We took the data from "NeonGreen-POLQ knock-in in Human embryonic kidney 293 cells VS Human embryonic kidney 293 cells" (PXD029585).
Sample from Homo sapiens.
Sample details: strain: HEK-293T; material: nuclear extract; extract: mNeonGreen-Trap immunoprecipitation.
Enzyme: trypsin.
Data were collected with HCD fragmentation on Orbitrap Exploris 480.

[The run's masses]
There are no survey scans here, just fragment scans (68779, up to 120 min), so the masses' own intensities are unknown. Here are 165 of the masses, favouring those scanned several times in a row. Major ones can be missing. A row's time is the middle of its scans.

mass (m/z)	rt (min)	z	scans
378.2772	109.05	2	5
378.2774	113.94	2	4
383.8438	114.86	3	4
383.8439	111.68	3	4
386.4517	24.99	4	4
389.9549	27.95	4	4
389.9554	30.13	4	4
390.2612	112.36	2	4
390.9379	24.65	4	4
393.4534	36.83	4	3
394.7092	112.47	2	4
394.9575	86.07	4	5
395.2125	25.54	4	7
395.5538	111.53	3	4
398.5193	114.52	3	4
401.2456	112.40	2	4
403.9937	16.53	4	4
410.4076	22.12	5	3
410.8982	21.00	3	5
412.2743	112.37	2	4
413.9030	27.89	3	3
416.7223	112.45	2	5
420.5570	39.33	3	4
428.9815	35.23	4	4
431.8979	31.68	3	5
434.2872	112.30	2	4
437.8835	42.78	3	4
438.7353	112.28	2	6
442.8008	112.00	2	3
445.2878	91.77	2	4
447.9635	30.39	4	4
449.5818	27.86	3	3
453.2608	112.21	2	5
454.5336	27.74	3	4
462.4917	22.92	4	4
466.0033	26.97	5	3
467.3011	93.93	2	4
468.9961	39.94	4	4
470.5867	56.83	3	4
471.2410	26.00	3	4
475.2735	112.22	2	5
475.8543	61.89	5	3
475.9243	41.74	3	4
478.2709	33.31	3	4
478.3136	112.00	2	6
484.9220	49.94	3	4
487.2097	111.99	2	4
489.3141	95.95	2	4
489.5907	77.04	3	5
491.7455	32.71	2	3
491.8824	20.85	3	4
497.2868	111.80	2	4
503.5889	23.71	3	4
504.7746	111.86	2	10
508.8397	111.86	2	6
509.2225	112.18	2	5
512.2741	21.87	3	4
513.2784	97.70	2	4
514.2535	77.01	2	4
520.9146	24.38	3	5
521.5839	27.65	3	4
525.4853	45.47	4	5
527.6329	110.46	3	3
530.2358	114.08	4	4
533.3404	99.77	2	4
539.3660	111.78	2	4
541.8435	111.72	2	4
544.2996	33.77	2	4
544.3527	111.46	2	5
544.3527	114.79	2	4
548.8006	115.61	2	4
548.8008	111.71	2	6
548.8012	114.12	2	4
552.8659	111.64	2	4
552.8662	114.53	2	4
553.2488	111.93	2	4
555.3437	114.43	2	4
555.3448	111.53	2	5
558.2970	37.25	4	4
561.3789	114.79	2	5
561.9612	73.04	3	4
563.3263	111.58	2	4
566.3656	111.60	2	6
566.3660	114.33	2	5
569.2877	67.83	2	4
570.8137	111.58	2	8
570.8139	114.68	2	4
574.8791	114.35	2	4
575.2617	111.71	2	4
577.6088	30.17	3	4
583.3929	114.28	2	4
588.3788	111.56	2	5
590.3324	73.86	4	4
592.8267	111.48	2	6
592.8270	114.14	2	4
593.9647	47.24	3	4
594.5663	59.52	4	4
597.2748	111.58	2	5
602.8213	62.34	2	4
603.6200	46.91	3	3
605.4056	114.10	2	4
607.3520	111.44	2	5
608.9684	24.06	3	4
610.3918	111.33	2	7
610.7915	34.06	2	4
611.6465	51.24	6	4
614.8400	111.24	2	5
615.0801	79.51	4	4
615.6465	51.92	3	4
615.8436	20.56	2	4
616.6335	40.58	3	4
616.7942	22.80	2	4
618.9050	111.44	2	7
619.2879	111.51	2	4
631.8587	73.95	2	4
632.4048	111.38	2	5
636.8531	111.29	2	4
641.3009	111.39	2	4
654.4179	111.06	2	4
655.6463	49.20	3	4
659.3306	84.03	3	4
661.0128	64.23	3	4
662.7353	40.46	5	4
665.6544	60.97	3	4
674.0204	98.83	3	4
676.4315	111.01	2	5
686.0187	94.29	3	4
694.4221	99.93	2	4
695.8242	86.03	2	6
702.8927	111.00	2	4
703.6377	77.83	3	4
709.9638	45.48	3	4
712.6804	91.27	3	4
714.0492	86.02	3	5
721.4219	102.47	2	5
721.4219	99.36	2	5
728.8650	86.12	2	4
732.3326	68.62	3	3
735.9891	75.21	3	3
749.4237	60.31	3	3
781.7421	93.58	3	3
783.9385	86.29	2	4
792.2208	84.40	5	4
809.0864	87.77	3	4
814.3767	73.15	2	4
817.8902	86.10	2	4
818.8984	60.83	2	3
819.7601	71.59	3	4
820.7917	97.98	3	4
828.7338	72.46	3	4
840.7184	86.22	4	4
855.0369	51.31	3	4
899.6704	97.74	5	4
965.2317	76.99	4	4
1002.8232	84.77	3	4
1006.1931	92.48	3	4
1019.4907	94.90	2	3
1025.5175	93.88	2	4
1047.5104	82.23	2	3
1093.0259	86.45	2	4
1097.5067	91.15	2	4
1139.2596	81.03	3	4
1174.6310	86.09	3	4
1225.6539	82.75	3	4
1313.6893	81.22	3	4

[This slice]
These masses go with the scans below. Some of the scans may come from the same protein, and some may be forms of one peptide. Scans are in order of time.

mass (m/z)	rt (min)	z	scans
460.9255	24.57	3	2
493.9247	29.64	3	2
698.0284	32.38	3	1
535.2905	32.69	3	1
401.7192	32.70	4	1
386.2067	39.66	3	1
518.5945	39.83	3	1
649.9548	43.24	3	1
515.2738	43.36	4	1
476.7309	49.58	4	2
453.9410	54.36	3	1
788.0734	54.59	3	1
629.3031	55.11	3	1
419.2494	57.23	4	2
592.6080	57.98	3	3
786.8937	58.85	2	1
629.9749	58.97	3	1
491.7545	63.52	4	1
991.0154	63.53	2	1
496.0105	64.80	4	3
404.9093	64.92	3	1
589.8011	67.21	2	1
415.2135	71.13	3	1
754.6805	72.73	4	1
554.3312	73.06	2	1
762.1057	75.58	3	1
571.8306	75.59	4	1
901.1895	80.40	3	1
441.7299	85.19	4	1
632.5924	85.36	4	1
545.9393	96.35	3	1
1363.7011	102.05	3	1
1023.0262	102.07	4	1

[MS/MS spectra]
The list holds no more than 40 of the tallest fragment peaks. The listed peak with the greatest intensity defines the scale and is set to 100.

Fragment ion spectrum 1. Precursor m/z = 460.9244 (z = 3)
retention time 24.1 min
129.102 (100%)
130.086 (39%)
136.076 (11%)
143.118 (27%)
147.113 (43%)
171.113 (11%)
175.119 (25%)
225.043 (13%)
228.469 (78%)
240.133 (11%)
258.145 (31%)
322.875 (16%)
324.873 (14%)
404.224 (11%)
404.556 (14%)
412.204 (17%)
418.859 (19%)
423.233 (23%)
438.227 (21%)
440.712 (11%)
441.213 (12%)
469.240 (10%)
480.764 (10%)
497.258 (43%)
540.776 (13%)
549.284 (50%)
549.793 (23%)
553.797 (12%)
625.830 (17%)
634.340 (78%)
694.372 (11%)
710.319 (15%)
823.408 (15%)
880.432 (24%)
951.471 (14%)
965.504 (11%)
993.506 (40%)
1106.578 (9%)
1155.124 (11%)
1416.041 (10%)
Peptide: LGLHRTEGELQK
Probability correct: 0.99
Competing matches: -
Source protein: Isoform 2 of Mitochondrial adenyl nucleotide antiporter SLC25A25 (SLC25A25, Q6KCM7-2) (or a close relative)
Assignments: 129.102 y1-H2O, 130.086 y1-NH3, 143.118 a2, 147.113 y1, 171.113 b2, 258.145 y2-NH3, 404.224 b7²⁺, 480.764 y8²⁺, 497.258 b9²⁺, 540.776 y9-NH3²⁺, 549.284 y9²⁺, 553.797 b10²⁺, 625.830 y11-NH3²⁺, 634.340 y11²⁺, 993.506 b9, 1106.578 b10

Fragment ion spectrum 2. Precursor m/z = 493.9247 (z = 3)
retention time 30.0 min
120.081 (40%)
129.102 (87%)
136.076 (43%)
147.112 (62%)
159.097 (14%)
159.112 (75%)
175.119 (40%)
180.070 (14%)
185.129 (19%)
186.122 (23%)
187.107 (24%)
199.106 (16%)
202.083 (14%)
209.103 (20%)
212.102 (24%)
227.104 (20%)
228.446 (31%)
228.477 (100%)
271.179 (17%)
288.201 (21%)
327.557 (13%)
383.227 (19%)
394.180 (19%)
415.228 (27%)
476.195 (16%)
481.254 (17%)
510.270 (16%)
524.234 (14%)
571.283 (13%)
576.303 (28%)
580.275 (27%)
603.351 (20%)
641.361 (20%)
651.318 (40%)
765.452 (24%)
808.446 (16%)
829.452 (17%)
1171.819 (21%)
Peptide: SVAHGQAPEM(ox)PLVK
Probability correct: 0.80
Competing matches: -
Source protein: Lysine-rich nucleolar protein 1 (KNOP1, Q1ED39), if the peptide is right
Assignments: 129.102 y1-H2O, 147.112 y1, 159.112 a2, 187.107 b2, 383.227 y7-CH4SO²⁺, 394.180 int(AHGQ), 415.228 y7²⁺, 603.351 y5, 651.318 b7, 765.452 y7-CH4SO, 829.452 y7

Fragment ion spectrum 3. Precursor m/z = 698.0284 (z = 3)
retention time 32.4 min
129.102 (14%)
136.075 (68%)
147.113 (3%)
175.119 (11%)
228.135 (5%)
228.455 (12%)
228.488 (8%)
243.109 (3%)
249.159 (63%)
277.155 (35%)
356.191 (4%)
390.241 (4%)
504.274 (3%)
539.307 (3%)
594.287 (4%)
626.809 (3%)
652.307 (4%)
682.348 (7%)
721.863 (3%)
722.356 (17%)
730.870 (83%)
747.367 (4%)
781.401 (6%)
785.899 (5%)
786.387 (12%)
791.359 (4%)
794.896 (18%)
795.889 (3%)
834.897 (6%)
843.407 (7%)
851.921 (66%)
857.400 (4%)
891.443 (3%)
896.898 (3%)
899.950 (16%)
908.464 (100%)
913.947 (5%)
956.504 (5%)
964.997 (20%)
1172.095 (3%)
Peptide: YLLNQPPREAENQHQVR
Probability correct: 0.99
Competing matches: -
Source protein: Long-chain fatty acid transport protein 4 (SLC27A4, Q6P1M0)
Assignments: 136.075 imm Y, 175.119 y1, 228.135 int(LN), 243.109 int(NQ), 249.159 a2, 277.155 b2, 356.191 int(LNQ), 390.241 b3, 504.274 b4, 539.307 y4, 682.348 y11²⁺, 721.863 y12-H2O²⁺, 722.356 y12-NH3²⁺, 730.870 y12²⁺, 781.401 y6, 785.899 y13-H2O²⁺, 786.387 y13-NH3²⁺, 794.896 y13²⁺, 843.407 y14-NH3²⁺, 851.921 y14²⁺, 899.950 y15-NH3²⁺, 908.464 y15²⁺, 956.504 y16-NH3²⁺, 964.997 y16²⁺

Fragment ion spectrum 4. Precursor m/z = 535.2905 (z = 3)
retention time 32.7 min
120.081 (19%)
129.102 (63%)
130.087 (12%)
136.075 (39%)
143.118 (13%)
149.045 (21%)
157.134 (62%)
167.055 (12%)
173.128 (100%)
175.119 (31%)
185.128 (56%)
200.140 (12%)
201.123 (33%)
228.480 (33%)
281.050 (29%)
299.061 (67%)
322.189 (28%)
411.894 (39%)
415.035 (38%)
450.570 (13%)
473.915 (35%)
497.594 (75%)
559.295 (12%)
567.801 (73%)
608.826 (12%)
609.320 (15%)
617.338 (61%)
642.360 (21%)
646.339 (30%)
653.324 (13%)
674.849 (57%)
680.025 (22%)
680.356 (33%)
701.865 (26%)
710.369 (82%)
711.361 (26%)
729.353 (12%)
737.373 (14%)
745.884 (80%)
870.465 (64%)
Peptide: LAADVGKAGAER(me)EFR
Probability correct: 0.30
Competing matches: LAADVGK(me)AGAEREFR (prob. 0.25); LAADVGKAGAERE(me)FR (prob. 0.15); LAADVGKAGAE(me)REFR (prob. 0.15)
Positional isomers that this scan does not fully resolve.
Source protein: ADP/ATP translocase 2 (SLC25A5, P05141)
Assignments, taking the likeliest candidate: 120.081 imm F, 157.134 a2, 175.119 y1, 185.128 b2, 200.140 int(KA), 322.189 y2, 473.915 y13³⁺, 497.594 y14³⁺, 559.295 y10-NH3²⁺, 567.801 y10²⁺, 608.826 y11-NH3²⁺, 617.338 y11²⁺, 674.849 y12²⁺, 710.369 y13²⁺, 737.373 y14-NH3²⁺, 745.884 y14²⁺

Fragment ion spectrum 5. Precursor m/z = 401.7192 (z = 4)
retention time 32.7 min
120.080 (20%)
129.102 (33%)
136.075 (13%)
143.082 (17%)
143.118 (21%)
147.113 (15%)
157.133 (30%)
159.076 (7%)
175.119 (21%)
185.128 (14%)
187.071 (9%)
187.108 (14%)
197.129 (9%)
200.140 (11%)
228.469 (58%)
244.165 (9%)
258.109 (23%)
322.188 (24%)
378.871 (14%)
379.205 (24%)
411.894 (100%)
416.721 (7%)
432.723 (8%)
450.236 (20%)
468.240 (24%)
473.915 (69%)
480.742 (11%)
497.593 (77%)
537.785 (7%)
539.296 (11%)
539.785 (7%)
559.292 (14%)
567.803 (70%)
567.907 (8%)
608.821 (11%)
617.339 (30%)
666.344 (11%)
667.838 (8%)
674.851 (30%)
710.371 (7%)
Peptide: LAADVGK(me)AGAEREFR
Probability correct: 0.85
Competing matches: -
Source protein: ADP/ATP translocase 2 (SLC25A5, P05141)
Assignments: 120.080 imm F, 143.082 int(AA), 157.133 a2, 159.076 int(AD-CO), 175.119 y1, 185.128 b2, 187.071 int(AD), 200.140 int(GK(me)), 258.109 int(AAD), 322.188 y2, 378.871 y10³⁺, 411.894 y11³⁺, 432.723 y7²⁺, 450.236 y12³⁺, 468.240 y8²⁺, 473.915 y13³⁺, 497.593 y14³⁺, 539.296 y9²⁺, 559.292 y10-NH3²⁺, 567.803 y10²⁺, 608.821 y11-NH3²⁺, 617.339 y11²⁺, 666.344 y12-NH3²⁺, 674.851 y12²⁺, 710.371 y13²⁺

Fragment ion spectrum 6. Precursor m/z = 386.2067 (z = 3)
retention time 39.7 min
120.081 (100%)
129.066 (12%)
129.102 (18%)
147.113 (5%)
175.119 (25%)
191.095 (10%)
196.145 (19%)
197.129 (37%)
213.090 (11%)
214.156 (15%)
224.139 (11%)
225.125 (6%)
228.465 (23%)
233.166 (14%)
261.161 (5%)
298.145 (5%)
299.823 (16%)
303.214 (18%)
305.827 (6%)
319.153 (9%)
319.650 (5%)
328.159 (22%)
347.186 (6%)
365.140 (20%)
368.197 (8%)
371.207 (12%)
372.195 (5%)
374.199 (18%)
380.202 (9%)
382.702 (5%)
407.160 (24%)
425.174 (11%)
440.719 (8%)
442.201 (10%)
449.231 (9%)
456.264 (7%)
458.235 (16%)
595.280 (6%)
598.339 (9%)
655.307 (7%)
Peptide: QIFLGGVDKR, carrying an aluminium ion in place of three protons (+23.958 Da) at an undetermined site
Probability correct: 0.90
Competing matches: -
Source protein: ADP/ATP translocase 2 (SLC25A5, P05141)
Assignments: 120.081 imm F, 175.119 y1, 213.090 y3-NH3²⁺, 214.156 a2, 224.139 b2-H2O, 225.125 b2-NH3, 233.166 int(IF-CO), 261.161 int(IF), 303.214 y2, 305.827 y8³⁺, 319.153 y6-H2O²⁺, 328.159 y6²⁺, 371.207 b3-H2O, 372.195 b3-NH3, 380.202 precursor-H2O³⁺, 425.174 y3-NH3, 442.201 y3, 449.231 y8-H2O²⁺, 458.235 y8²⁺, 598.339 b6-H2O, 655.307 y6

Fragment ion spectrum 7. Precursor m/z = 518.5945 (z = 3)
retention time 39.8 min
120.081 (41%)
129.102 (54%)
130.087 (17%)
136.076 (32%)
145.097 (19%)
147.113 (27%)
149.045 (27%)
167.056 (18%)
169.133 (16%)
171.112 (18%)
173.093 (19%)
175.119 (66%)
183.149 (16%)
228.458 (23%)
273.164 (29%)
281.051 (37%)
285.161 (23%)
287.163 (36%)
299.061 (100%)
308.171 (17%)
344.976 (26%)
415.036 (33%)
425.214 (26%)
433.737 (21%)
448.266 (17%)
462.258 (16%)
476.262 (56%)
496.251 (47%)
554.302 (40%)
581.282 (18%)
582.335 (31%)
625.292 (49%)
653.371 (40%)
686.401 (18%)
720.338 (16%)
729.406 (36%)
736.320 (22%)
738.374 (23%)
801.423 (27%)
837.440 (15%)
Peptide: GRYVPLDQEAYSR
Probability correct: 0.99
Competing matches: -
Source protein: Long-chain fatty acid transport protein 4 (SLC27A4, Q6P1M0)
Assignments: 136.076 imm Y, 175.119 y1, 287.163 b5²⁺, 425.214 y3, 448.266 a4, 476.262 b4, 496.251 y4, 625.292 y5, 686.401 b6, 736.320 y6-NH3, 801.423 b7

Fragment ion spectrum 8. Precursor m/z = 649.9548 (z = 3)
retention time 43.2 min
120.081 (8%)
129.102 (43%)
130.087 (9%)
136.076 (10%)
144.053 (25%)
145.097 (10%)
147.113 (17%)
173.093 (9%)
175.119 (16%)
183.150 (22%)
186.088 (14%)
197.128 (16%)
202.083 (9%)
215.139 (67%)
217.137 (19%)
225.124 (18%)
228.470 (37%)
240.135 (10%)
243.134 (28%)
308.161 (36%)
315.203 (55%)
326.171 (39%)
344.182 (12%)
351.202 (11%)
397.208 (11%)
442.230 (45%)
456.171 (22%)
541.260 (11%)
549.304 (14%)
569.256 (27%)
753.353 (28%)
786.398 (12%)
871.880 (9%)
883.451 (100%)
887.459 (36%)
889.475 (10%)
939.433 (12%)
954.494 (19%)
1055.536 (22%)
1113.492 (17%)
Peptide: no confident match
Some peaks fit a peptide that may have been co-isolated: ELTAPDENIPAK (2+), giving 147.113 y1, 243.134 b2, 315.203 y3, 344.182 b3, 786.398 y7, 883.451 y8, 954.494 y9, 1055.536 y10

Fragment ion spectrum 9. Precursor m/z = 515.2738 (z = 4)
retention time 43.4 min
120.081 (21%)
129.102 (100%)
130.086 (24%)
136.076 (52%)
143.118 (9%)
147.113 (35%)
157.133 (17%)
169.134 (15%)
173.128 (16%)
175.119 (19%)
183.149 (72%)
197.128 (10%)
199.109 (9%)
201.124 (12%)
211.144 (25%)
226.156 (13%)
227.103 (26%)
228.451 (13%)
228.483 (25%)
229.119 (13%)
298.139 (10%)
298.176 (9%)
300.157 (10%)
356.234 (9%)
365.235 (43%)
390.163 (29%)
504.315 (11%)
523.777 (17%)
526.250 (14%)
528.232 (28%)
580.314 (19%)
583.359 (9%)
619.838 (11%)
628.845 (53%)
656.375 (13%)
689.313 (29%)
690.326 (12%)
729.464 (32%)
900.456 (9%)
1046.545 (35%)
Peptide: VEAPEYIPISDDPKASAKK
Probability correct: 0.99
Competing matches: -
Source protein: Lysine-rich nucleolar protein 1 (KNOP1, Q1ED39)
Assignments: 129.102 y1-H2O, 130.086 y1-NH3, 136.076 imm Y, 147.113 y1, 183.149 int(IP-CO), 199.109 int(PE-CO), 201.124 a2, 211.144 int(IP), 226.156 int(PK), 227.103 int(PE), 229.119 b2, 298.139 int(EAP), 298.176 int(PIS), 300.157 b3, 356.234 y7-H2O²⁺, 365.235 y7²⁺, 390.163 int(PEY), 504.315 y5, 523.777 y10²⁺, 526.250 b5, 528.232 int(PISDD), 580.314 y11²⁺, 583.359 int(PKASAK), 619.838 y12-H2O²⁺, 628.845 y12²⁺, 689.313 b6, 729.464 y7, 1046.545 y10

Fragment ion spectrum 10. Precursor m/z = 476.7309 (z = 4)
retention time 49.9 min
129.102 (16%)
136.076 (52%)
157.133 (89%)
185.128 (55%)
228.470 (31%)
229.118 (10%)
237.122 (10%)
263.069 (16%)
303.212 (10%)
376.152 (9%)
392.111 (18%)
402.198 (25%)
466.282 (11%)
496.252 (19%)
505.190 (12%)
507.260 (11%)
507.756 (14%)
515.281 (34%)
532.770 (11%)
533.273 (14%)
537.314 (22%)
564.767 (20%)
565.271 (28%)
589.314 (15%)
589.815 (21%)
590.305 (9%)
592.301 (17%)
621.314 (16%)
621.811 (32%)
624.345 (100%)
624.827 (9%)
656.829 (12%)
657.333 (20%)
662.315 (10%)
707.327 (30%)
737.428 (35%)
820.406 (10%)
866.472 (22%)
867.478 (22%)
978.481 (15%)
Peptide: KGTDIM(ox)YTGTLDCWRK
Probability correct: 0.99
Competing matches: -
Source protein: ADP/ATP translocase 2 (SLC25A5, P05141)
Assignments: 129.102 y1-H2O, 136.076 imm Y, 303.212 y2, 376.152 int(DIM(ox)), 402.198 b4, 515.281 b5, 592.301 y4, 662.315 b6, 707.327 y5, 820.406 y6, 978.481 y8
Further peaks fit a co-eluting peptide: LALDM(ox)EISAYRK (3+), giving 185.128 b2, 537.314 y4, 624.345 y5, 737.428 y6, 866.472 y7

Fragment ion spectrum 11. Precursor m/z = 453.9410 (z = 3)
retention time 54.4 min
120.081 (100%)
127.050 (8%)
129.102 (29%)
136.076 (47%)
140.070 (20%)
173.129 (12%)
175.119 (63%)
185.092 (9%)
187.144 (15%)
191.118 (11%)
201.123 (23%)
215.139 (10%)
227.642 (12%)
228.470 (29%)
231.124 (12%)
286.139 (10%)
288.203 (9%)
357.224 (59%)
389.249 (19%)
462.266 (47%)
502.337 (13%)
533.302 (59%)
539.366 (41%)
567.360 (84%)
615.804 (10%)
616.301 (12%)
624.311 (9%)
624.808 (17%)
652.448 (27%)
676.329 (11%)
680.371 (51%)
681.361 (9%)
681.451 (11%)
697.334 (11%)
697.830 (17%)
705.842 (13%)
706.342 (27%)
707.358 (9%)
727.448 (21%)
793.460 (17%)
Peptide: RTVPILFASTVR
Probability correct: 0.99
Competing matches: -
Source protein: Long-chain fatty acid transport protein 4 (SLC27A4, Q6P1M0)
Assignments: 120.081 imm F, 173.129 int(TV-CO), 175.119 y1, 201.123 int(TV), 227.642 b4²⁺, 357.224 b3, 462.266 y4, 533.302 y5, 539.366 a5, 567.360 b5, 680.371 y6, 793.460 y7

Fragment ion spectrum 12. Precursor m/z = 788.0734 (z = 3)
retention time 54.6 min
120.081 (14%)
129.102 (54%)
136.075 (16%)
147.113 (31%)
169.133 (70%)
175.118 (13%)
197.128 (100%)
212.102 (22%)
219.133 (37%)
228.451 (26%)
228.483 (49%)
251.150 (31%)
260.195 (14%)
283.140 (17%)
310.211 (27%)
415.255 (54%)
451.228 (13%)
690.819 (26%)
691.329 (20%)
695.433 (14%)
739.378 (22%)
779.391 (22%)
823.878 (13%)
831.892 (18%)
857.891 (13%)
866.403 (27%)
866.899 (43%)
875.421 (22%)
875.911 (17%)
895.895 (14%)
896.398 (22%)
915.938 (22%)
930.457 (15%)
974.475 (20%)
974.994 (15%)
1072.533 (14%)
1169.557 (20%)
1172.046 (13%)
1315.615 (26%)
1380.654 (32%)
Peptide: IHTGEKPYENPNPNASVVPVLS
Probability correct: 0.90
Competing matches: -
Source protein: Zinc finger protein 627 (ZNF627, Q7L945)
Assignments: 136.075 imm Y, 219.133 y2, 251.150 b2, 283.140 int(PNA), 310.211 int(PVL), 415.255 y4, 690.819 b12²⁺, 831.892 b15²⁺, 866.403 b16-H2O²⁺, 866.899 b16-NH3²⁺, 875.421 b16²⁺, 915.938 b17-H2O²⁺, 974.475 b18²⁺, 1072.533 b20²⁺, 1169.557 b10, 1380.654 b12

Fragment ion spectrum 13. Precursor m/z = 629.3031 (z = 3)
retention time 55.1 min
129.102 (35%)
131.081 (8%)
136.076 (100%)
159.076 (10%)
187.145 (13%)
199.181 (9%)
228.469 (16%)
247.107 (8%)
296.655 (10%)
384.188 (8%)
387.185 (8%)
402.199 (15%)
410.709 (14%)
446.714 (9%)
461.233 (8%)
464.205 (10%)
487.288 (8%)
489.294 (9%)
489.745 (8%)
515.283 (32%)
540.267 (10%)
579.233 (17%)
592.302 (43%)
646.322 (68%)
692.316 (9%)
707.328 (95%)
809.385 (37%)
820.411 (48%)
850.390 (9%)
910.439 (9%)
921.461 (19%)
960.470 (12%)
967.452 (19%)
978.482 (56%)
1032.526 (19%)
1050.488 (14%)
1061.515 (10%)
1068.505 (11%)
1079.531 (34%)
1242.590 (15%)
Peptide: KGT(-h2o)DIM(ox)YTGTLDCWRK
Probability correct: 0.45
Competing matches: KGTD(-h2o)IM(ox)YTGTLDCWRK (prob. 0.25); KGTDIM(ox)YT(-h2o)GTLDCWRK (prob. 0.05)
Positional isomers that this scan does not fully resolve.
Source protein: ADP/ATP translocase 2 (SLC25A5, P05141), if the peptide is right
Assignments, taking the likeliest candidate: 129.102 y1-H2O, 131.081 int(TG-CO), 136.076 imm Y, 159.076 int(TG), 296.655 y4²⁺, 384.188 b4, 387.185 int(GTLD), 402.199 y6-NH3²⁺, 410.709 y6²⁺, 461.233 y7²⁺, 489.294 y3, 489.745 y8²⁺, 540.267 y9²⁺, 592.302 y4, 707.328 y5, 820.411 y6, 921.461 y7, 960.470 y8-H2O, 978.482 y8, 1061.515 y9-H2O, 1079.531 y9, 1242.590 y10

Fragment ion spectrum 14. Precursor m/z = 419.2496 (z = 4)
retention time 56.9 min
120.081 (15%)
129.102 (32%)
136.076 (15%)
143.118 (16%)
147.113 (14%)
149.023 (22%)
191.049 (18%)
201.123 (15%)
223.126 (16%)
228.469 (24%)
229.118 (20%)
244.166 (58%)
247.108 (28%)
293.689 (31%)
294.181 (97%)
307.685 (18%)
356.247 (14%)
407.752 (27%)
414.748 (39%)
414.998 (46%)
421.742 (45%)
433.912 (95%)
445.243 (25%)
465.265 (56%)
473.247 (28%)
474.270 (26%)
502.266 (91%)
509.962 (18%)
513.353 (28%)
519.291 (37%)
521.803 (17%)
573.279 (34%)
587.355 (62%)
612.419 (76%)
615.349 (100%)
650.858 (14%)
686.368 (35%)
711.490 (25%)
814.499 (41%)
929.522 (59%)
Peptide: QYK(me3)GIIDCVVRIPK
Probability correct: 0.85
Competing matches: -
Source protein: ADP/ATP translocase 2 (SLC25A5, P05141) (or a close relative)
Assignments: 129.102 y1-H2O, 136.076 imm Y, 147.113 y1, 201.123 int(ID-CO), 223.126 b3-NH3²⁺, 229.118 int(ID), 244.166 y2, 307.685 b5-H2O²⁺, 356.247 y6²⁺, 407.752 y7²⁺, 414.748 precursor-H2O⁴⁺, 414.998 precursor-NH3⁴⁺, 421.742 b7-H2O²⁺, 445.243 b3-NH3, 465.265 y8²⁺, 473.247 b8-H2O²⁺, 502.266 b4-NH3, 509.962 b13³⁺, 513.353 y4, 519.291 b4, 521.803 y9²⁺, 612.419 y5, 615.349 b5-NH3, 650.858 b11-NH3²⁺, 711.490 y6, 814.499 y7, 929.522 y8

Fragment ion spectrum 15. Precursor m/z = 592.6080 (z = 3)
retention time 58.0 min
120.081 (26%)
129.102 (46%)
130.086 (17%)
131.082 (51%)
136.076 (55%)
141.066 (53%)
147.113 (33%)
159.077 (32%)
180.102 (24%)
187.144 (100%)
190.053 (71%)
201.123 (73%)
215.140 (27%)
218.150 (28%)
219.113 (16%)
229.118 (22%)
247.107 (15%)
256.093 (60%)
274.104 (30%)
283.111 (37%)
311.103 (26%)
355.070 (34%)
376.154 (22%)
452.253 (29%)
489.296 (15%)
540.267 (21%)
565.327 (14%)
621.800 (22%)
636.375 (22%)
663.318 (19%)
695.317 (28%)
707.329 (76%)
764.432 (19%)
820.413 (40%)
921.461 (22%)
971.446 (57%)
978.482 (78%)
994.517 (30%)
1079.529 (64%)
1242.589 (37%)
Compared with scan 10, the neutral mass is about 128.09 Da lighter. Recurring here: that scan's y5, y6 and y8. Moved by the same mass: that scan's b4 to 274.104 (b3 here).
Peptide: GTDIM(ox)YTGTLDCWRK
Probability correct: 0.99
Competing matches: -
Source protein: ADP/ATP translocase 2 (SLC25A5, P05141)
Assignments: 129.102 y1-H2O, 130.086 y1-NH3, 131.082 a2, 136.076 imm Y, 141.066 b2-H2O, 147.113 y1, 159.077 b2, 187.144 int(TL-CO), 201.123 int(DI-CO), 215.140 int(TL), 229.118 int(DI), 256.093 b3-H2O, 274.104 b3, 376.154 int(DIM(ox)), 489.296 y3, 540.267 y9²⁺, 621.800 y10²⁺, 663.318 y11-CH4SO²⁺, 695.317 y11²⁺, 707.329 y5, 820.413 y6, 921.461 y7, 978.482 y8, 1079.529 y9, 1242.589 y10

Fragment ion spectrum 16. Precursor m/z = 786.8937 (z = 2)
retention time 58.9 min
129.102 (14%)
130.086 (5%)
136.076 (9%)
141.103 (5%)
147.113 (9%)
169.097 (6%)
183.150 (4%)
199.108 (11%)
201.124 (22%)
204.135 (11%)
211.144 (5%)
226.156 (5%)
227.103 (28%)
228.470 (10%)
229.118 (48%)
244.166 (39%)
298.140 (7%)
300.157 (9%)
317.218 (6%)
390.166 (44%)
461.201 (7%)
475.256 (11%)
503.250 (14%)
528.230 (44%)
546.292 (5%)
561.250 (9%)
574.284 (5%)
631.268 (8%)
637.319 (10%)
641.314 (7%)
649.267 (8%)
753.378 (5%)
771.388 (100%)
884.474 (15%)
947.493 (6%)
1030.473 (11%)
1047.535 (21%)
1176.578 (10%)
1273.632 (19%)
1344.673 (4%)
Compared with scan 9, the neutral mass is about 485.29 Da lighter. The peaks in common include scan 9's b2, b3 and y1. Moved by the same mass: that scan's y7 to 244.166 (y2 here), y10 to 561.250 (y5 here).
Peptide: VEAPEYIPISDDPK
Probability correct: 0.99
Competing matches: -
Source protein: Lysine-rich nucleolar protein 1 (KNOP1, Q1ED39)
Assignments: 129.102 y1-H2O, 130.086 y1-NH3, 136.076 imm Y, 141.103 int(AP-CO), 147.113 y1, 169.097 int(AP), 183.150 int(IP-CO), 199.108 int(PE-CO), 201.124 a2, 211.144 int(IP), 226.156 y2-H2O, 227.103 int(PE), 229.118 b2, 244.166 y2, 298.140 int(EAP), 300.157 b3, 390.166 int(PEY), 461.201 int(APEY), 503.250 int(PEYI), 528.230 int(PISDD), 561.250 y5, 637.319 y11²⁺, 753.378 y7-H2O, 771.388 y7, 884.474 y8, 1047.535 y9, 1176.578 y10, 1273.632 y11, 1344.673 y12

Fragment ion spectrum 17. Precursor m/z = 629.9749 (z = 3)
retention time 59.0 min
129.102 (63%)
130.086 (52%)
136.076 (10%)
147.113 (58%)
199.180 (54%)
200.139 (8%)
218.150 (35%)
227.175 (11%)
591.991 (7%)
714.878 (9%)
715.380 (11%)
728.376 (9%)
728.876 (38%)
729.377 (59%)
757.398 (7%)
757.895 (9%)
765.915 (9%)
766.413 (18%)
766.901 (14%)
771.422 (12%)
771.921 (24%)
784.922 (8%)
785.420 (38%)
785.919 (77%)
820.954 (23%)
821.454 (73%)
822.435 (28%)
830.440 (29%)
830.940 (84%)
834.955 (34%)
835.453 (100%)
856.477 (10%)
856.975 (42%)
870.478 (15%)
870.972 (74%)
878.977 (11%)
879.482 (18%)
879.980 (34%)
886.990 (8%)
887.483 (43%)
Peptide: KGTDIMYTGTLDCWRK
Probability correct: 0.60
Competing matches: -
Source protein: ADP/ATP translocase 2 (SLC25A5, P05141), if the peptide is right
Assignments: 129.102 y1-H2O, 130.086 y1-NH3, 136.076 imm Y, 147.113 y1

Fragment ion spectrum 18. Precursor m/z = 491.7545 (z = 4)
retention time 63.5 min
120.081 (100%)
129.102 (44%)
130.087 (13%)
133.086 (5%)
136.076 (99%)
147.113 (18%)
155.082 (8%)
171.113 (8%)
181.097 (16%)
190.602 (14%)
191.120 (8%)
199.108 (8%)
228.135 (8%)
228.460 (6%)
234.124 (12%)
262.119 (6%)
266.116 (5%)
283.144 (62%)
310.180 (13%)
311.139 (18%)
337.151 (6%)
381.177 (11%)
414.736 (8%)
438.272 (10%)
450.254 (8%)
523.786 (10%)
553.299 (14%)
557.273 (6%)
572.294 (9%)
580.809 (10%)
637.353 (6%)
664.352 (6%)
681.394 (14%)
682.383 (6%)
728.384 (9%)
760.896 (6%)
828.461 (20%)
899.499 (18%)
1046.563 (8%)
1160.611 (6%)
Peptide: YFPTQ(-nh3)ALNFAFKDKYK
Probability correct: 0.55
Competing matches: YFPTQALN(-nh3)FAFKDKYK (prob. 0.10)
Positional isomers that this scan does not fully resolve.
Source protein: ADP/ATP translocase 2 (SLC25A5, P05141) (or a close relative), if the peptide is right
Assignments, taking the likeliest candidate: 120.081 imm F, 129.102 y1-H2O, 130.087 y1-NH3, 136.076 imm Y, 147.113 y1, 171.113 int(PT-CO), 181.097 int(PT-H2O), 199.108 int(PT), 228.135 int(LN), 234.124 int(NF-CO), 262.119 int(NF), 283.144 a2, 310.180 y2, 311.139 b2, 381.177 int(PTQ(-nh3)A), 414.736 y6²⁺, 438.272 y3, 450.254 y7²⁺, 523.786 y8²⁺, 553.299 y4, 572.294 y9-NH3²⁺, 580.809 y9²⁺, 637.353 y10²⁺, 664.352 y11-NH3²⁺, 681.394 y5, 728.384 y12²⁺, 828.461 y6, 899.499 y7, 1046.563 y8, 1160.611 y9

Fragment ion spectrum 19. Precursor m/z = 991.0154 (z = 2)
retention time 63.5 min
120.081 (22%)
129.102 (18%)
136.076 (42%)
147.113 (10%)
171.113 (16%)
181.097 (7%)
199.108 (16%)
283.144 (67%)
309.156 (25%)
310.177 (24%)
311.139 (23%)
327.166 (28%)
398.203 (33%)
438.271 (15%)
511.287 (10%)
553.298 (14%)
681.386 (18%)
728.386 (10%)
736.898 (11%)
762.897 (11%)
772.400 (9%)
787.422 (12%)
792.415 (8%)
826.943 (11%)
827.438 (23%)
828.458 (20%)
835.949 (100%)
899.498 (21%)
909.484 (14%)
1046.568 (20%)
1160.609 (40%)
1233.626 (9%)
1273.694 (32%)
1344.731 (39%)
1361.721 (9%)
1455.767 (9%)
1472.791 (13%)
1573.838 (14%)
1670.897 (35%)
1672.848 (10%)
Peptide: YFPTQALNFAFKDKYK
Probability correct: 0.99
Competing matches: -
Source protein: ADP/ATP translocase 2 (SLC25A5, P05141) (or a close relative)
Assignments: 120.081 imm F, 129.102 y1-H2O, 136.076 imm Y, 147.113 y1, 171.113 int(PT-CO), 181.097 int(PT-H2O), 199.108 int(PT), 283.144 a2, 309.156 int(PTQ-H2O), 310.177 y2, 311.139 b2, 327.166 int(PTQ), 398.203 int(PTQA), 438.271 y3, 511.287 int(PTQAL), 553.298 y4, 681.386 y5, 728.386 y12-NH3²⁺, 736.898 y12²⁺, 787.422 y13²⁺, 826.943 y14-H2O²⁺, 828.458 y6, 835.949 y14²⁺, 899.498 y7, 909.484 y15²⁺, 1046.568 y8, 1160.609 y9, 1273.694 y10, 1344.731 y11, 1455.767 y12-NH3, 1472.791 y12, 1573.838 y13, 1670.897 y14

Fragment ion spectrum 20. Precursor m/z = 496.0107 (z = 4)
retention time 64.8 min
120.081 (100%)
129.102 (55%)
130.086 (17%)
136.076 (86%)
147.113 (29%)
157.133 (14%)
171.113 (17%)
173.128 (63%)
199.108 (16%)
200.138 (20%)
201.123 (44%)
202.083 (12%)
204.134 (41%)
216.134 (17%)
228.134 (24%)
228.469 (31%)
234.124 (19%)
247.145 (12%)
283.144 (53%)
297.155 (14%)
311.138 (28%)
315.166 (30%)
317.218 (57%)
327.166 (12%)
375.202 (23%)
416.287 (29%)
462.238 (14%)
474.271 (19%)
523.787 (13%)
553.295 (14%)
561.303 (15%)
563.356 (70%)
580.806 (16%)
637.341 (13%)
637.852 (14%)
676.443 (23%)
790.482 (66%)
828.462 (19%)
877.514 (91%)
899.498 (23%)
The same neutral mass as scan 19, at another charge. The peaks in common include that scan's b2, y1, y4, y6 and y7.
Peptide: YFPTQALNFAFKDKYK
Probability correct: 0.99
Competing matches: -
Source protein: ADP/ATP translocase 2 (SLC25A5, P05141) (or a close relative)
Assignments: 120.081 imm F, 129.102 y1-H2O, 130.086 y1-NH3, 136.076 imm Y, 147.113 y1, 283.144 a2, 311.138 b2, 327.166 int(PTQ), 375.202 int(LNF), 462.238 int(AFKD), 523.787 y8²⁺, 553.295 y4, 580.806 y9²⁺, 828.462 y6, 899.498 y7
Further peaks fit a co-eluting peptide: LSNIFVIGK (2+), giving 201.123 b2, 204.134 y2, 315.166 b3, 317.218 y3, 416.287 y4, 563.356 y5, 676.443 y6, 790.482 y7, 877.514 y8

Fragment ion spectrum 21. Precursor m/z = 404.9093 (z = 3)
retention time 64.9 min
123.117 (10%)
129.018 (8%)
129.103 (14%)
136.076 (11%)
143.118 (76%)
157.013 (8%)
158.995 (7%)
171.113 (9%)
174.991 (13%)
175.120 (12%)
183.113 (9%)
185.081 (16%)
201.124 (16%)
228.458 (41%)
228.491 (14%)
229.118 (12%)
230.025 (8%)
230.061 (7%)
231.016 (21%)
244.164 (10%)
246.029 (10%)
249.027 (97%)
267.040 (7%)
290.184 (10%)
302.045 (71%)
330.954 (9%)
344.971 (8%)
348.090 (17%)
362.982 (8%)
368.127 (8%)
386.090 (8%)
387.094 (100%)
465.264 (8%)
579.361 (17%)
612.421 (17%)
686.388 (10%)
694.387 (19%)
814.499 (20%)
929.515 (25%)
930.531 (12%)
Against scan 14, the neutral mass is about 461.26 Da lighter. The peaks in common include scan 14's y2, y5, y7, y8 and y8²⁺.
Peptide: GIIDCVVRIPK
Probability correct: 0.99
Competing matches: -
Source protein: ADP/ATP translocase 2 (SLC25A5, P05141) (or a close relative)
Assignments: 129.103 y1-H2O, 143.118 a2, 171.113 b2, 244.164 y2, 465.264 y8²⁺, 612.421 y5, 814.499 y7, 929.515 y8

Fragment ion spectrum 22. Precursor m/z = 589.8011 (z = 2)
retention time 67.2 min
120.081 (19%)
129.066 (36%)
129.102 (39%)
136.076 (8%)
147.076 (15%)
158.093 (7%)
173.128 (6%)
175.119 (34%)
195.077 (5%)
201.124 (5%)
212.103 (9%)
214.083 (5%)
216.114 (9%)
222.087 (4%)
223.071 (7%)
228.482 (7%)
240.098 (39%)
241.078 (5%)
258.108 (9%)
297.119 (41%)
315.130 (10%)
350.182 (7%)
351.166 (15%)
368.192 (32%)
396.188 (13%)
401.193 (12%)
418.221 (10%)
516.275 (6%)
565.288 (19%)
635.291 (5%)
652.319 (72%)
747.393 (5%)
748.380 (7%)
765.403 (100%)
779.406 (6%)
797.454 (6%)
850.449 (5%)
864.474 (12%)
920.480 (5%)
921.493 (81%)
Peptide: EQGVLSFWRG
Probability correct: 0.99
Competing matches: -
Source protein: ADP/ATP translocase 2 (SLC25A5, P05141) (or a close relative)
Assignments: 120.081 imm F, 173.128 int(LS-CO), 201.124 int(LS), 240.098 b2-H2O, 258.108 b2, 297.119 b3-H2O, 315.130 b3, 396.188 b4-H2O, 401.193 y3-NH3, 418.221 y3, 516.275 y9-H2O²⁺, 565.288 y4, 635.291 y5-NH3, 652.319 y5, 747.393 y6-H2O, 748.380 y6-NH3, 765.403 y6, 864.474 y7, 921.493 y8

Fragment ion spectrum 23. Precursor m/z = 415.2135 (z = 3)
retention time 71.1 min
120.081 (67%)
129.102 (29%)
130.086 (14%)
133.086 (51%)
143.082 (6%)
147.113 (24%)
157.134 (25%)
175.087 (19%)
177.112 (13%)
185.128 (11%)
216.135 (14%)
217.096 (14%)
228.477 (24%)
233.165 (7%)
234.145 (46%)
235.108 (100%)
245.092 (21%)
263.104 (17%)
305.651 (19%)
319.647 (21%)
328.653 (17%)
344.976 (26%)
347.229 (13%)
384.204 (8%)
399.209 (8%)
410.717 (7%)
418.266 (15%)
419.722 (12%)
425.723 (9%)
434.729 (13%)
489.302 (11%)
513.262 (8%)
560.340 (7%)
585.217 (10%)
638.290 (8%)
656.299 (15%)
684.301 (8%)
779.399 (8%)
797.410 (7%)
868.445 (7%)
Peptide: unassigned

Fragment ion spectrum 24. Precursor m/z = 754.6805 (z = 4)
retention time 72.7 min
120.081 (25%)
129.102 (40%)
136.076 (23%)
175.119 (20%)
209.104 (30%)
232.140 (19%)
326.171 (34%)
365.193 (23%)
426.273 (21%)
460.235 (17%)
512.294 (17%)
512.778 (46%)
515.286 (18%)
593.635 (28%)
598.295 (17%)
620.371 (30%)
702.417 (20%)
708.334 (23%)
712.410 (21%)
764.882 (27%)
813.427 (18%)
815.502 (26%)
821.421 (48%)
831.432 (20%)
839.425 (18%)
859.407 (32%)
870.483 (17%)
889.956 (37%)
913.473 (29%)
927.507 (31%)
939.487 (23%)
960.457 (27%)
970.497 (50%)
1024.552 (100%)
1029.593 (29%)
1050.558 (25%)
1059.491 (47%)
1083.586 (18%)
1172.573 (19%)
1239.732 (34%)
Peptide: VQHITDATLAIVKGETVPLDVLQIKGEK
Probability correct: 0.60
Competing matches: -
Source protein: Acylglycerol kinase, mitochondrial (AGK, Q53H12), if the peptide is right
Assignments: 129.102 y1-H2O, 365.193 b3, 620.371 y11²⁺, 702.417 y6, 815.502 y7, 1029.593 y9, 1050.558 b10, 1239.732 y11

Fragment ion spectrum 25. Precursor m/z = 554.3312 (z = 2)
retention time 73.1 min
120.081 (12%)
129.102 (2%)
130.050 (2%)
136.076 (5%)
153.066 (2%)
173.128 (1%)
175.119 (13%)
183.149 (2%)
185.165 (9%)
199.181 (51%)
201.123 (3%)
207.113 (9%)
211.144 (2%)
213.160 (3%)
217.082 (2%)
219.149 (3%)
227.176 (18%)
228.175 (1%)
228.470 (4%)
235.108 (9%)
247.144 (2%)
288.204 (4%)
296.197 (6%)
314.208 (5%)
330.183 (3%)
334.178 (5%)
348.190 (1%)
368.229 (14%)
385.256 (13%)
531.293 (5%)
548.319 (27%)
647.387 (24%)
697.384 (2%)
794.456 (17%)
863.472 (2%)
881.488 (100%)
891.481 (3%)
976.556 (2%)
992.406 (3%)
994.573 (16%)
Peptide: ILSFVYPIR
Probability correct: 0.99
Competing matches: -
Source protein: Long-chain fatty acid transport protein 4 (SLC27A4, Q6P1M0)
Assignments: 120.081 imm F, 136.076 imm Y, 173.128 int(LS-CO), 175.119 y1, 183.149 int(PI-CO), 199.181 a2, 201.123 int(LS), 207.113 int(SF-CO), 211.144 int(PI), 219.149 int(FV-CO), 227.176 b2, 235.108 int(SF), 247.144 int(FV), 288.204 y2, 296.197 b3-H2O, 314.208 b3, 330.183 int(LSF-H2O), 334.178 int(SFV), 348.190 int(LSF), 368.229 y3-NH3, 385.256 y3, 531.293 y4-NH3, 548.319 y4, 647.387 y5, 794.456 y6, 863.472 y7-H2O, 881.488 y7, 976.556 y8-H2O, 994.573 y8

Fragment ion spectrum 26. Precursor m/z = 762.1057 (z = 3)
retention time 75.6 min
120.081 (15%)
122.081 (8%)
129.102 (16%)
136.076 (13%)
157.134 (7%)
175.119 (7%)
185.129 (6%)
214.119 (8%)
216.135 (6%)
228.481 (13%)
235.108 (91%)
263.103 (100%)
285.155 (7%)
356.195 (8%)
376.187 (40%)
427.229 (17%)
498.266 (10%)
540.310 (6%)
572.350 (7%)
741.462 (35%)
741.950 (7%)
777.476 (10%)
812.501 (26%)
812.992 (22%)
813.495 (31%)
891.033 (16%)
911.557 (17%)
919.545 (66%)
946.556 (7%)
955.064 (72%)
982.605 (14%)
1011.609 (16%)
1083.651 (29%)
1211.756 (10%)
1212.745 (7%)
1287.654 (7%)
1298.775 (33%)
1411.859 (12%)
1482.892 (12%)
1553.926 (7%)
Peptide: DFLAGGVAAAISKTAVAPIERVK
Probability correct: 0.99
Competing matches: -
Source protein: ADP/ATP translocase 2 (SLC25A5, P05141)
Assignments: 120.081 imm F, 129.102 y1-H2O, 157.134 int(LA-CO), 185.129 int(LA), 214.119 int(GGV), 216.135 int(SK), 235.108 a2, 263.103 b2, 285.155 int(AGGV), 376.187 b3, 741.462 y6, 741.950 y14²⁺, 777.476 y15²⁺, 812.501 y7, 812.992 y16²⁺, 813.495 y16²⁺+i, 891.033 y18²⁺, 911.557 y8, 919.545 y19²⁺, 946.556 y20-NH3²⁺, 955.064 y20²⁺, 982.605 y9, 1011.609 y21²⁺, 1083.651 y10, 1211.756 y11, 1298.775 y12, 1411.859 y13, 1482.892 y14, 1553.926 y15

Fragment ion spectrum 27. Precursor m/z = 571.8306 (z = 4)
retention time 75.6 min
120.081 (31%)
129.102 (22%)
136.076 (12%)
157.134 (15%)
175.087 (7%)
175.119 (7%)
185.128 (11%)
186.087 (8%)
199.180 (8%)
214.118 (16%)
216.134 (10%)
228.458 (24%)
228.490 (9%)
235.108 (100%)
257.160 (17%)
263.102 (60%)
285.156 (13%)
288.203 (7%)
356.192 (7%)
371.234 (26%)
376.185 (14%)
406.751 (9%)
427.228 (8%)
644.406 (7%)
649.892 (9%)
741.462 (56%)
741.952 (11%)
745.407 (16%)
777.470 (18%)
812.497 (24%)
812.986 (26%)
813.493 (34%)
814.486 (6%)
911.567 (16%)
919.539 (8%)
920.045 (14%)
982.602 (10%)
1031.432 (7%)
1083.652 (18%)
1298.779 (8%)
Same neutral mass as scan 26, at another charge and at about the same time. The peaks in common include that scan's y8, y9, y10, y12, y14²⁺, y15²⁺, y16²⁺ and y19²⁺.
Peptide: DFLAGGVAAAISKTAVAPIERVK
Probability correct: 0.99
Competing matches: -
Source protein: ADP/ATP translocase 2 (SLC25A5, P05141)
Assignments: 120.081 imm F, 129.102 y1-H2O, 157.134 int(LA-CO), 185.128 int(LA), 186.087 int(AGG), 214.118 int(GGV), 216.134 int(SK), 235.108 a2, 257.160 y4-H2O²⁺, 263.102 b2, 285.156 int(AGGV), 371.234 y6²⁺, 376.185 b3, 406.751 y7²⁺, 644.406 y5, 649.892 y12²⁺, 741.462 y6, 741.952 y14²⁺, 777.470 y15²⁺, 812.497 y7, 812.986 y16²⁺, 813.493 y16²⁺+i, 911.567 y8, 919.539 y19²⁺, 920.045 y19²⁺+i, 982.602 y9, 1083.652 y10, 1298.779 y12

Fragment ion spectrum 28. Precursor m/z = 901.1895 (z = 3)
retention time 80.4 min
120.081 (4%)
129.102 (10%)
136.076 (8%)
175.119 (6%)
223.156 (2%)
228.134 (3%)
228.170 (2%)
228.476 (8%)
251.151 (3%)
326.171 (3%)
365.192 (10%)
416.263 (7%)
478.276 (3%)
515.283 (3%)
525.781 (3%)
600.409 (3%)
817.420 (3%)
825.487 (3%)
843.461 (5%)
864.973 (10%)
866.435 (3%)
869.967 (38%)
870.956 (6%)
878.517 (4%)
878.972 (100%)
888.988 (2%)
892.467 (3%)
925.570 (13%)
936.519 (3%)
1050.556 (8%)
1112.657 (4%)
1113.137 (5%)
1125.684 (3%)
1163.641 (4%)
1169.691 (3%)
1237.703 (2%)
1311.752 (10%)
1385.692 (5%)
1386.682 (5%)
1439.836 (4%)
Peptide: VQHITDATLAIVKGETVPLDVLQIK
Probability correct: 0.90
Competing matches: -
Source protein: Acylglycerol kinase, mitochondrial (AGK, Q53H12)
Assignments: 129.102 y1-H2O, 228.134 b2, 326.171 int(PLD), 365.192 b3, 478.276 b4, 525.781 b10²⁺, 600.409 y5, 866.435 b8, 888.988 b17²⁺, 925.570 y8, 1050.556 b10, 1125.684 y10, 1163.641 b11, 1237.703 y23²⁺, 1311.752 y12, 1439.836 y13

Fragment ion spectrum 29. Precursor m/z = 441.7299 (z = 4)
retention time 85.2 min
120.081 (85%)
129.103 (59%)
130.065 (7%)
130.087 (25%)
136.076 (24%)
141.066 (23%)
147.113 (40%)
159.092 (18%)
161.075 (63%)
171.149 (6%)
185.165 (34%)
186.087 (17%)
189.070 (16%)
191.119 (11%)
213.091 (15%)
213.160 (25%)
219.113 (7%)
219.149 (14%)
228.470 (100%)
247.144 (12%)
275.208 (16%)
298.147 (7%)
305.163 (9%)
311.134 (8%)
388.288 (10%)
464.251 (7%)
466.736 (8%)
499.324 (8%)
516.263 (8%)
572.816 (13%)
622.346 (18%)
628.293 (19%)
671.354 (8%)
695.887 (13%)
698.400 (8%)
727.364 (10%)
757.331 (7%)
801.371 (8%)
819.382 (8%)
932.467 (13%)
Peptide: GMGGAFVLVLYDEIKK + an aluminium ion in place of three protons (+23.958 Da) (site open)
Probability correct: 0.45
Competing matches: GMGGAFVLVLYDELKK, carrying an aluminium ion in place of three protons (+23.958 Da) at an undetermined site (prob. 0.45)
Leucine and isoleucine cannot be told apart here.
Source protein: ADP/ATP translocase 2 (SLC25A5, P05141) (or a close relative)
Assignments, taking the likeliest candidate: 120.081 imm F, 129.103 y1-H2O, 130.087 y1-NH3, 136.076 imm Y, 147.113 y1, 161.075 a2, 185.165 int(VL-CO), 186.087 int(GGA), 189.070 b2, 191.119 int(AF-CO), 213.160 int(VL), 219.113 int(AF), 219.149 int(FV-CO), 247.144 int(FV), 275.208 y2, 388.288 y3, 464.251 y11³⁺, 466.736 y7²⁺, 499.324 y4-H2O, 516.263 y8²⁺, 572.816 y9²⁺, 622.346 y10²⁺, 695.887 y11²⁺, 801.371 y6-H2O, 819.382 y6, 932.467 y7

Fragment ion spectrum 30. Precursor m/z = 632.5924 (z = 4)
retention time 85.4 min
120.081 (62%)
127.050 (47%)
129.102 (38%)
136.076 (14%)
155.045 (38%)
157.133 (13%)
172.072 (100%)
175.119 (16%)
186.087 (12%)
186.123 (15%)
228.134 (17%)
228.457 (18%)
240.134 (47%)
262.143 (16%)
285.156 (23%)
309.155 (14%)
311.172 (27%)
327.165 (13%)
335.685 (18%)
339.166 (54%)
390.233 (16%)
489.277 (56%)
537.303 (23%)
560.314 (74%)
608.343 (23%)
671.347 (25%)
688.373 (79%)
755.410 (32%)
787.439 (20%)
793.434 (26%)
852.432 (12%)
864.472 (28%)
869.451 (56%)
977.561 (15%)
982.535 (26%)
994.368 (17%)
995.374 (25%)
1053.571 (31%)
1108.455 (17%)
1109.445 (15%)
Peptide: GNLANVIRYFPTQALNFAFKDK
Probability correct: 0.90
Competing matches: -
Source protein: ADP/ATP translocase 2 (SLC25A5, P05141) (or a close relative)
Assignments: 120.081 imm F, 129.102 y1-H2O, 136.076 imm Y, 155.045 b2-NH3, 172.072 b2, 186.087 int(AN), 228.134 int(NL), 262.143 y2, 285.156 b3, 309.155 int(PTQ-H2O), 327.165 int(PTQ), 339.166 b4-NH3, 390.233 y3, 537.303 y4, 608.343 y5, 755.410 y6, 852.432 y7-NH3, 869.451 y7, 982.535 y8, 1053.571 y9

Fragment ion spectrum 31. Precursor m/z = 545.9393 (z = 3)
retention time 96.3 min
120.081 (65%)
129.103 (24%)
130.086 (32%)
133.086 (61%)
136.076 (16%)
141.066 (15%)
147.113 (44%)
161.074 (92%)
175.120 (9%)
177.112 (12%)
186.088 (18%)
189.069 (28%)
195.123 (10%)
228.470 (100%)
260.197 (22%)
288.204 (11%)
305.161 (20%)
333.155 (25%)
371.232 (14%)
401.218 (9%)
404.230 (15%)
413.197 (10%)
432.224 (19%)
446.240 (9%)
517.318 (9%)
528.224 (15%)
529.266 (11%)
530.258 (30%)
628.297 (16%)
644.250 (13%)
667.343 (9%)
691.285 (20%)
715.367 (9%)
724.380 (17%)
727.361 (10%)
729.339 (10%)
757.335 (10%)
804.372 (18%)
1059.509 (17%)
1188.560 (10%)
Peptide: GMGGAFVLVLYDEIK plus an aluminium ion in place of three protons (+23.958 Da), site not determined
Probability correct: 0.45
Competing matches: GMGGAFVLVLYDELK + an aluminium ion in place of three protons (+23.958 Da) (site open) (prob. 0.45)
Leucine and isoleucine cannot be told apart here.
Source protein: ADP/ATP translocase 2 (SLC25A5, P05141) (or a close relative)
Assignments, taking the likeliest candidate: 120.081 imm F, 129.103 y1-H2O, 130.086 y1-NH3, 136.076 imm Y, 147.113 y1, 161.074 a2, 186.088 int(GGA), 189.069 b2, 260.197 y2, 333.155 int(GGAF), 413.197 y3, 528.224 y4, 691.285 y5, 724.380 y13²⁺, 804.372 y6

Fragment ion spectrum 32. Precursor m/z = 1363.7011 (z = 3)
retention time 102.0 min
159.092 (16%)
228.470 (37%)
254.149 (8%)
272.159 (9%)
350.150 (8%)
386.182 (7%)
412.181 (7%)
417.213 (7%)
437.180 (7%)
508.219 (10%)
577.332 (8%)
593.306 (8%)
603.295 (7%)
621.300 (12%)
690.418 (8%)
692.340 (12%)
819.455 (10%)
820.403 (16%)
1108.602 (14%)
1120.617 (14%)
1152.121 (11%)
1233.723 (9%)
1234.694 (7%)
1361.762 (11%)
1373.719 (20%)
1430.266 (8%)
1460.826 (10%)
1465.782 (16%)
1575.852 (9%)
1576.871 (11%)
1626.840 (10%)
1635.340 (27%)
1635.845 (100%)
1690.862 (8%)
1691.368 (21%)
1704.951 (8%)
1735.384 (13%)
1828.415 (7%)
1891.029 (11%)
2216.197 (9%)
Peptide: LASYWAQPQDALSQEVSPEVWKDVQLSTIELSITTR
Probability correct: 0.90
Competing matches: -
Source protein: Acylglycerol kinase, mitochondrial (AGK, Q53H12)
Assignments: 159.092 imm W, 254.149 b3-H2O, 272.159 b3, 350.150 int(YW), 386.182 int(WAQ), 412.181 int(PQDA), 417.213 b4-H2O, 437.180 int(SYW), 508.219 int(ASYW), 577.332 y5, 593.306 a5, 603.295 b5-H2O, 621.300 b5, 690.418 y6, 692.340 b6, 819.455 y7, 820.403 b7, 1120.617 y10, 1233.723 y11, 1361.762 y12, 1460.826 y13, 1575.852 y14, 1626.840 b29-H2O²⁺, 1635.340 y29²⁺, 1635.845 b29²⁺, 1690.862 y30-NH3²⁺, 1691.368 y30-NH3²⁺+i

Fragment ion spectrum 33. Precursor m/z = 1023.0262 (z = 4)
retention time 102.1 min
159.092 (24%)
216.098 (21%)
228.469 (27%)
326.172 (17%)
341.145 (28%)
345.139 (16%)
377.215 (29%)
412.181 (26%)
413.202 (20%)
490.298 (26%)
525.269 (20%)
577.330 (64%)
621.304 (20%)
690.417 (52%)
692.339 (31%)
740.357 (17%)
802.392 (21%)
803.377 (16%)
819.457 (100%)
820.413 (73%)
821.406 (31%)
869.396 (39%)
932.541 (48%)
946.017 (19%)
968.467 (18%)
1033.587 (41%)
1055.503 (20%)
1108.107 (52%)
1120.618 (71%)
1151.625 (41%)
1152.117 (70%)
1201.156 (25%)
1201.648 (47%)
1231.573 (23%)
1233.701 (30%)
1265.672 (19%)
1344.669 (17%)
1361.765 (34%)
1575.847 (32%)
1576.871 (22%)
The same neutral mass as scan 32, in a different charge state and at about the same time. Recurring here: that scan's b6, y5, y6, y7, y10, y11, y12 and y14.
Peptide: LASYWAQPQDALSQEVSPEVWKDVQLSTIELSITTR
Probability correct: 0.99
Competing matches: -
Source protein: Acylglycerol kinase, mitochondrial (AGK, Q53H12)
Assignments: 159.092 imm W, 216.098 int(SQ), 326.172 int(PEV), 341.145 int(PQD), 345.139 int(SQE), 377.215 y3, 412.181 int(PQDA), 413.202 int(EVSP), 490.298 y4, 525.269 int(PQDAL), 577.330 y5, 621.304 b5, 690.417 y6, 692.339 b6, 802.392 b7-H2O, 803.377 b7-NH3, 819.457 y7, 932.541 y8, 1033.587 y9, 1108.107 y19²⁺, 1120.618 y10, 1151.625 y20²⁺, 1152.117 y20²⁺+i, 1201.156 y21²⁺, 1201.648 y21²⁺+i, 1231.573 b11, 1233.701 y11, 1265.672 y22²⁺, 1344.669 b12, 1361.765 y12, 1575.847 y14

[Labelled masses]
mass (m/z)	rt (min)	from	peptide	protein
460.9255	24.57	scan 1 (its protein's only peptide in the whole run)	LGLHRTEGELQK	SLC25A25 (or a close relative) (rests on one peptide)
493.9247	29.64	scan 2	SVAHGQAPEM(ox)PLVK (uncertain)	KNOP1, if the peptide is right
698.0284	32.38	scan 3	YLLNQPPREAENQHQVR	SLC27A4
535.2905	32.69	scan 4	LAADVGKAGAER(me)EFR (site uncertain)	SLC25A5
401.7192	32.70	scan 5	LAADVGK(me)AGAEREFR	SLC25A5
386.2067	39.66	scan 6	QIFLGGVDKR plus an aluminium ion in place of three protons (+23.958 Da), site not determined	SLC25A5
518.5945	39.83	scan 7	GRYVPLDQEAYSR	SLC27A4
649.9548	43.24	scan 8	unknown	-
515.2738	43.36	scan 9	VEAPEYIPISDDPKASAKK	KNOP1
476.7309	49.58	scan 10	KGTDIM(ox)YTGTLDCWRK	SLC25A5
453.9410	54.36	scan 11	RTVPILFASTVR	SLC27A4
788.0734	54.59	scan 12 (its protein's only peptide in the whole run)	IHTGEKPYENPNPNASVVPVLS	ZNF627 (rests on one peptide)
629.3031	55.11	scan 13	KGT(-h2o)DIM(ox)YTGTLDCWRK (only a guess)	SLC25A5, if the peptide is right
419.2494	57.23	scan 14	QYK(me3)GIIDCVVRIPK	SLC25A5 (or a close relative)
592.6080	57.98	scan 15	GTDIM(ox)YTGTLDCWRK	SLC25A5
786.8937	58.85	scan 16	VEAPEYIPISDDPK	KNOP1
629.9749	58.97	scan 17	KGTDIMYTGTLDCWRK (uncertain)	SLC25A5, if the peptide is right
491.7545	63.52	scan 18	YFPTQ(-nh3)ALNFAFKDKYK (uncertain)	SLC25A5 (or a close relative), if the peptide is right
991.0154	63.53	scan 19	YFPTQALNFAFKDKYK	SLC25A5 (or a close relative)
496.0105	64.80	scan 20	YFPTQALNFAFKDKYK	SLC25A5 (or a close relative)
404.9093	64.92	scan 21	GIIDCVVRIPK	SLC25A5 (or a close relative)
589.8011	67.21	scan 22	EQGVLSFWRG	SLC25A5 (or a close relative)
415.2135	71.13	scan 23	unknown	-
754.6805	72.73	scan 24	VQHITDATLAIVKGETVPLDVLQIKGEK (uncertain)	AGK, if the peptide is right
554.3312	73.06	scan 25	ILSFVYPIR	SLC27A4
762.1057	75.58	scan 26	DFLAGGVAAAISKTAVAPIERVK	SLC25A5
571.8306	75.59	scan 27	DFLAGGVAAAISKTAVAPIERVK	SLC25A5
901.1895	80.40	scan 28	VQHITDATLAIVKGETVPLDVLQIK	AGK
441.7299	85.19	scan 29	GMGGAFVLVLYDEIKK and an aluminium ion in place of three protons (+23.958 Da), position not fixed by the fragments (I or L uncertain)	SLC25A5 (or a close relative)
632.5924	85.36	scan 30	GNLANVIRYFPTQALNFAFKDK	SLC25A5 (or a close relative)
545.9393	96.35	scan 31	GMGGAFVLVLYDEIK with an aluminium ion in place of three protons (+23.958 Da); the site is not settled (I or L uncertain)	SLC25A5 (or a close relative)
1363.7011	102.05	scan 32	LASYWAQPQDALSQEVSPEVWKDVQLSTIELSITTR	AGK
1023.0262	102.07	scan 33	LASYWAQPQDALSQEVSPEVWKDVQLSTIELSITTR	AGK

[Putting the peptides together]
- Scans 3, 7, 11 and 25: 4 peptides of Long-chain fatty acid transport protein 4 (SLC27A4, Q6P1M0). These scans cover residues 74-85, 340-356, 409-417 and 623-635 of its 643 residues.
- Scans 4, 5, 6, 10, 14, 15, 19, 20, 21, 22, 26, 27, 29, 30 and 31: 12 peptides of ADP/ATP translocase 2 (SLC25A5, P05141). These scans cover residues 11-33, 50-106, 141-155, 245-260 and 281-296 of its 298 residues. 7 of the peptides could also come from a close relative. Scans 13, 17 and 18 may belong here too.
- Scans 9 and 16: 2 peptides of Lysine-rich nucleolar protein 1 (KNOP1, Q1ED39). These scans cover residues 250-268 of its 458 residues. Scan 2 may belong here too.
- Scans 28, 32 and 33: 2 peptides of Acylglycerol kinase, mitochondrial (AGK, Q53H12). These scans cover residues 172-196 and 283-318 of its 422 residues. Scan 24 may belong here too.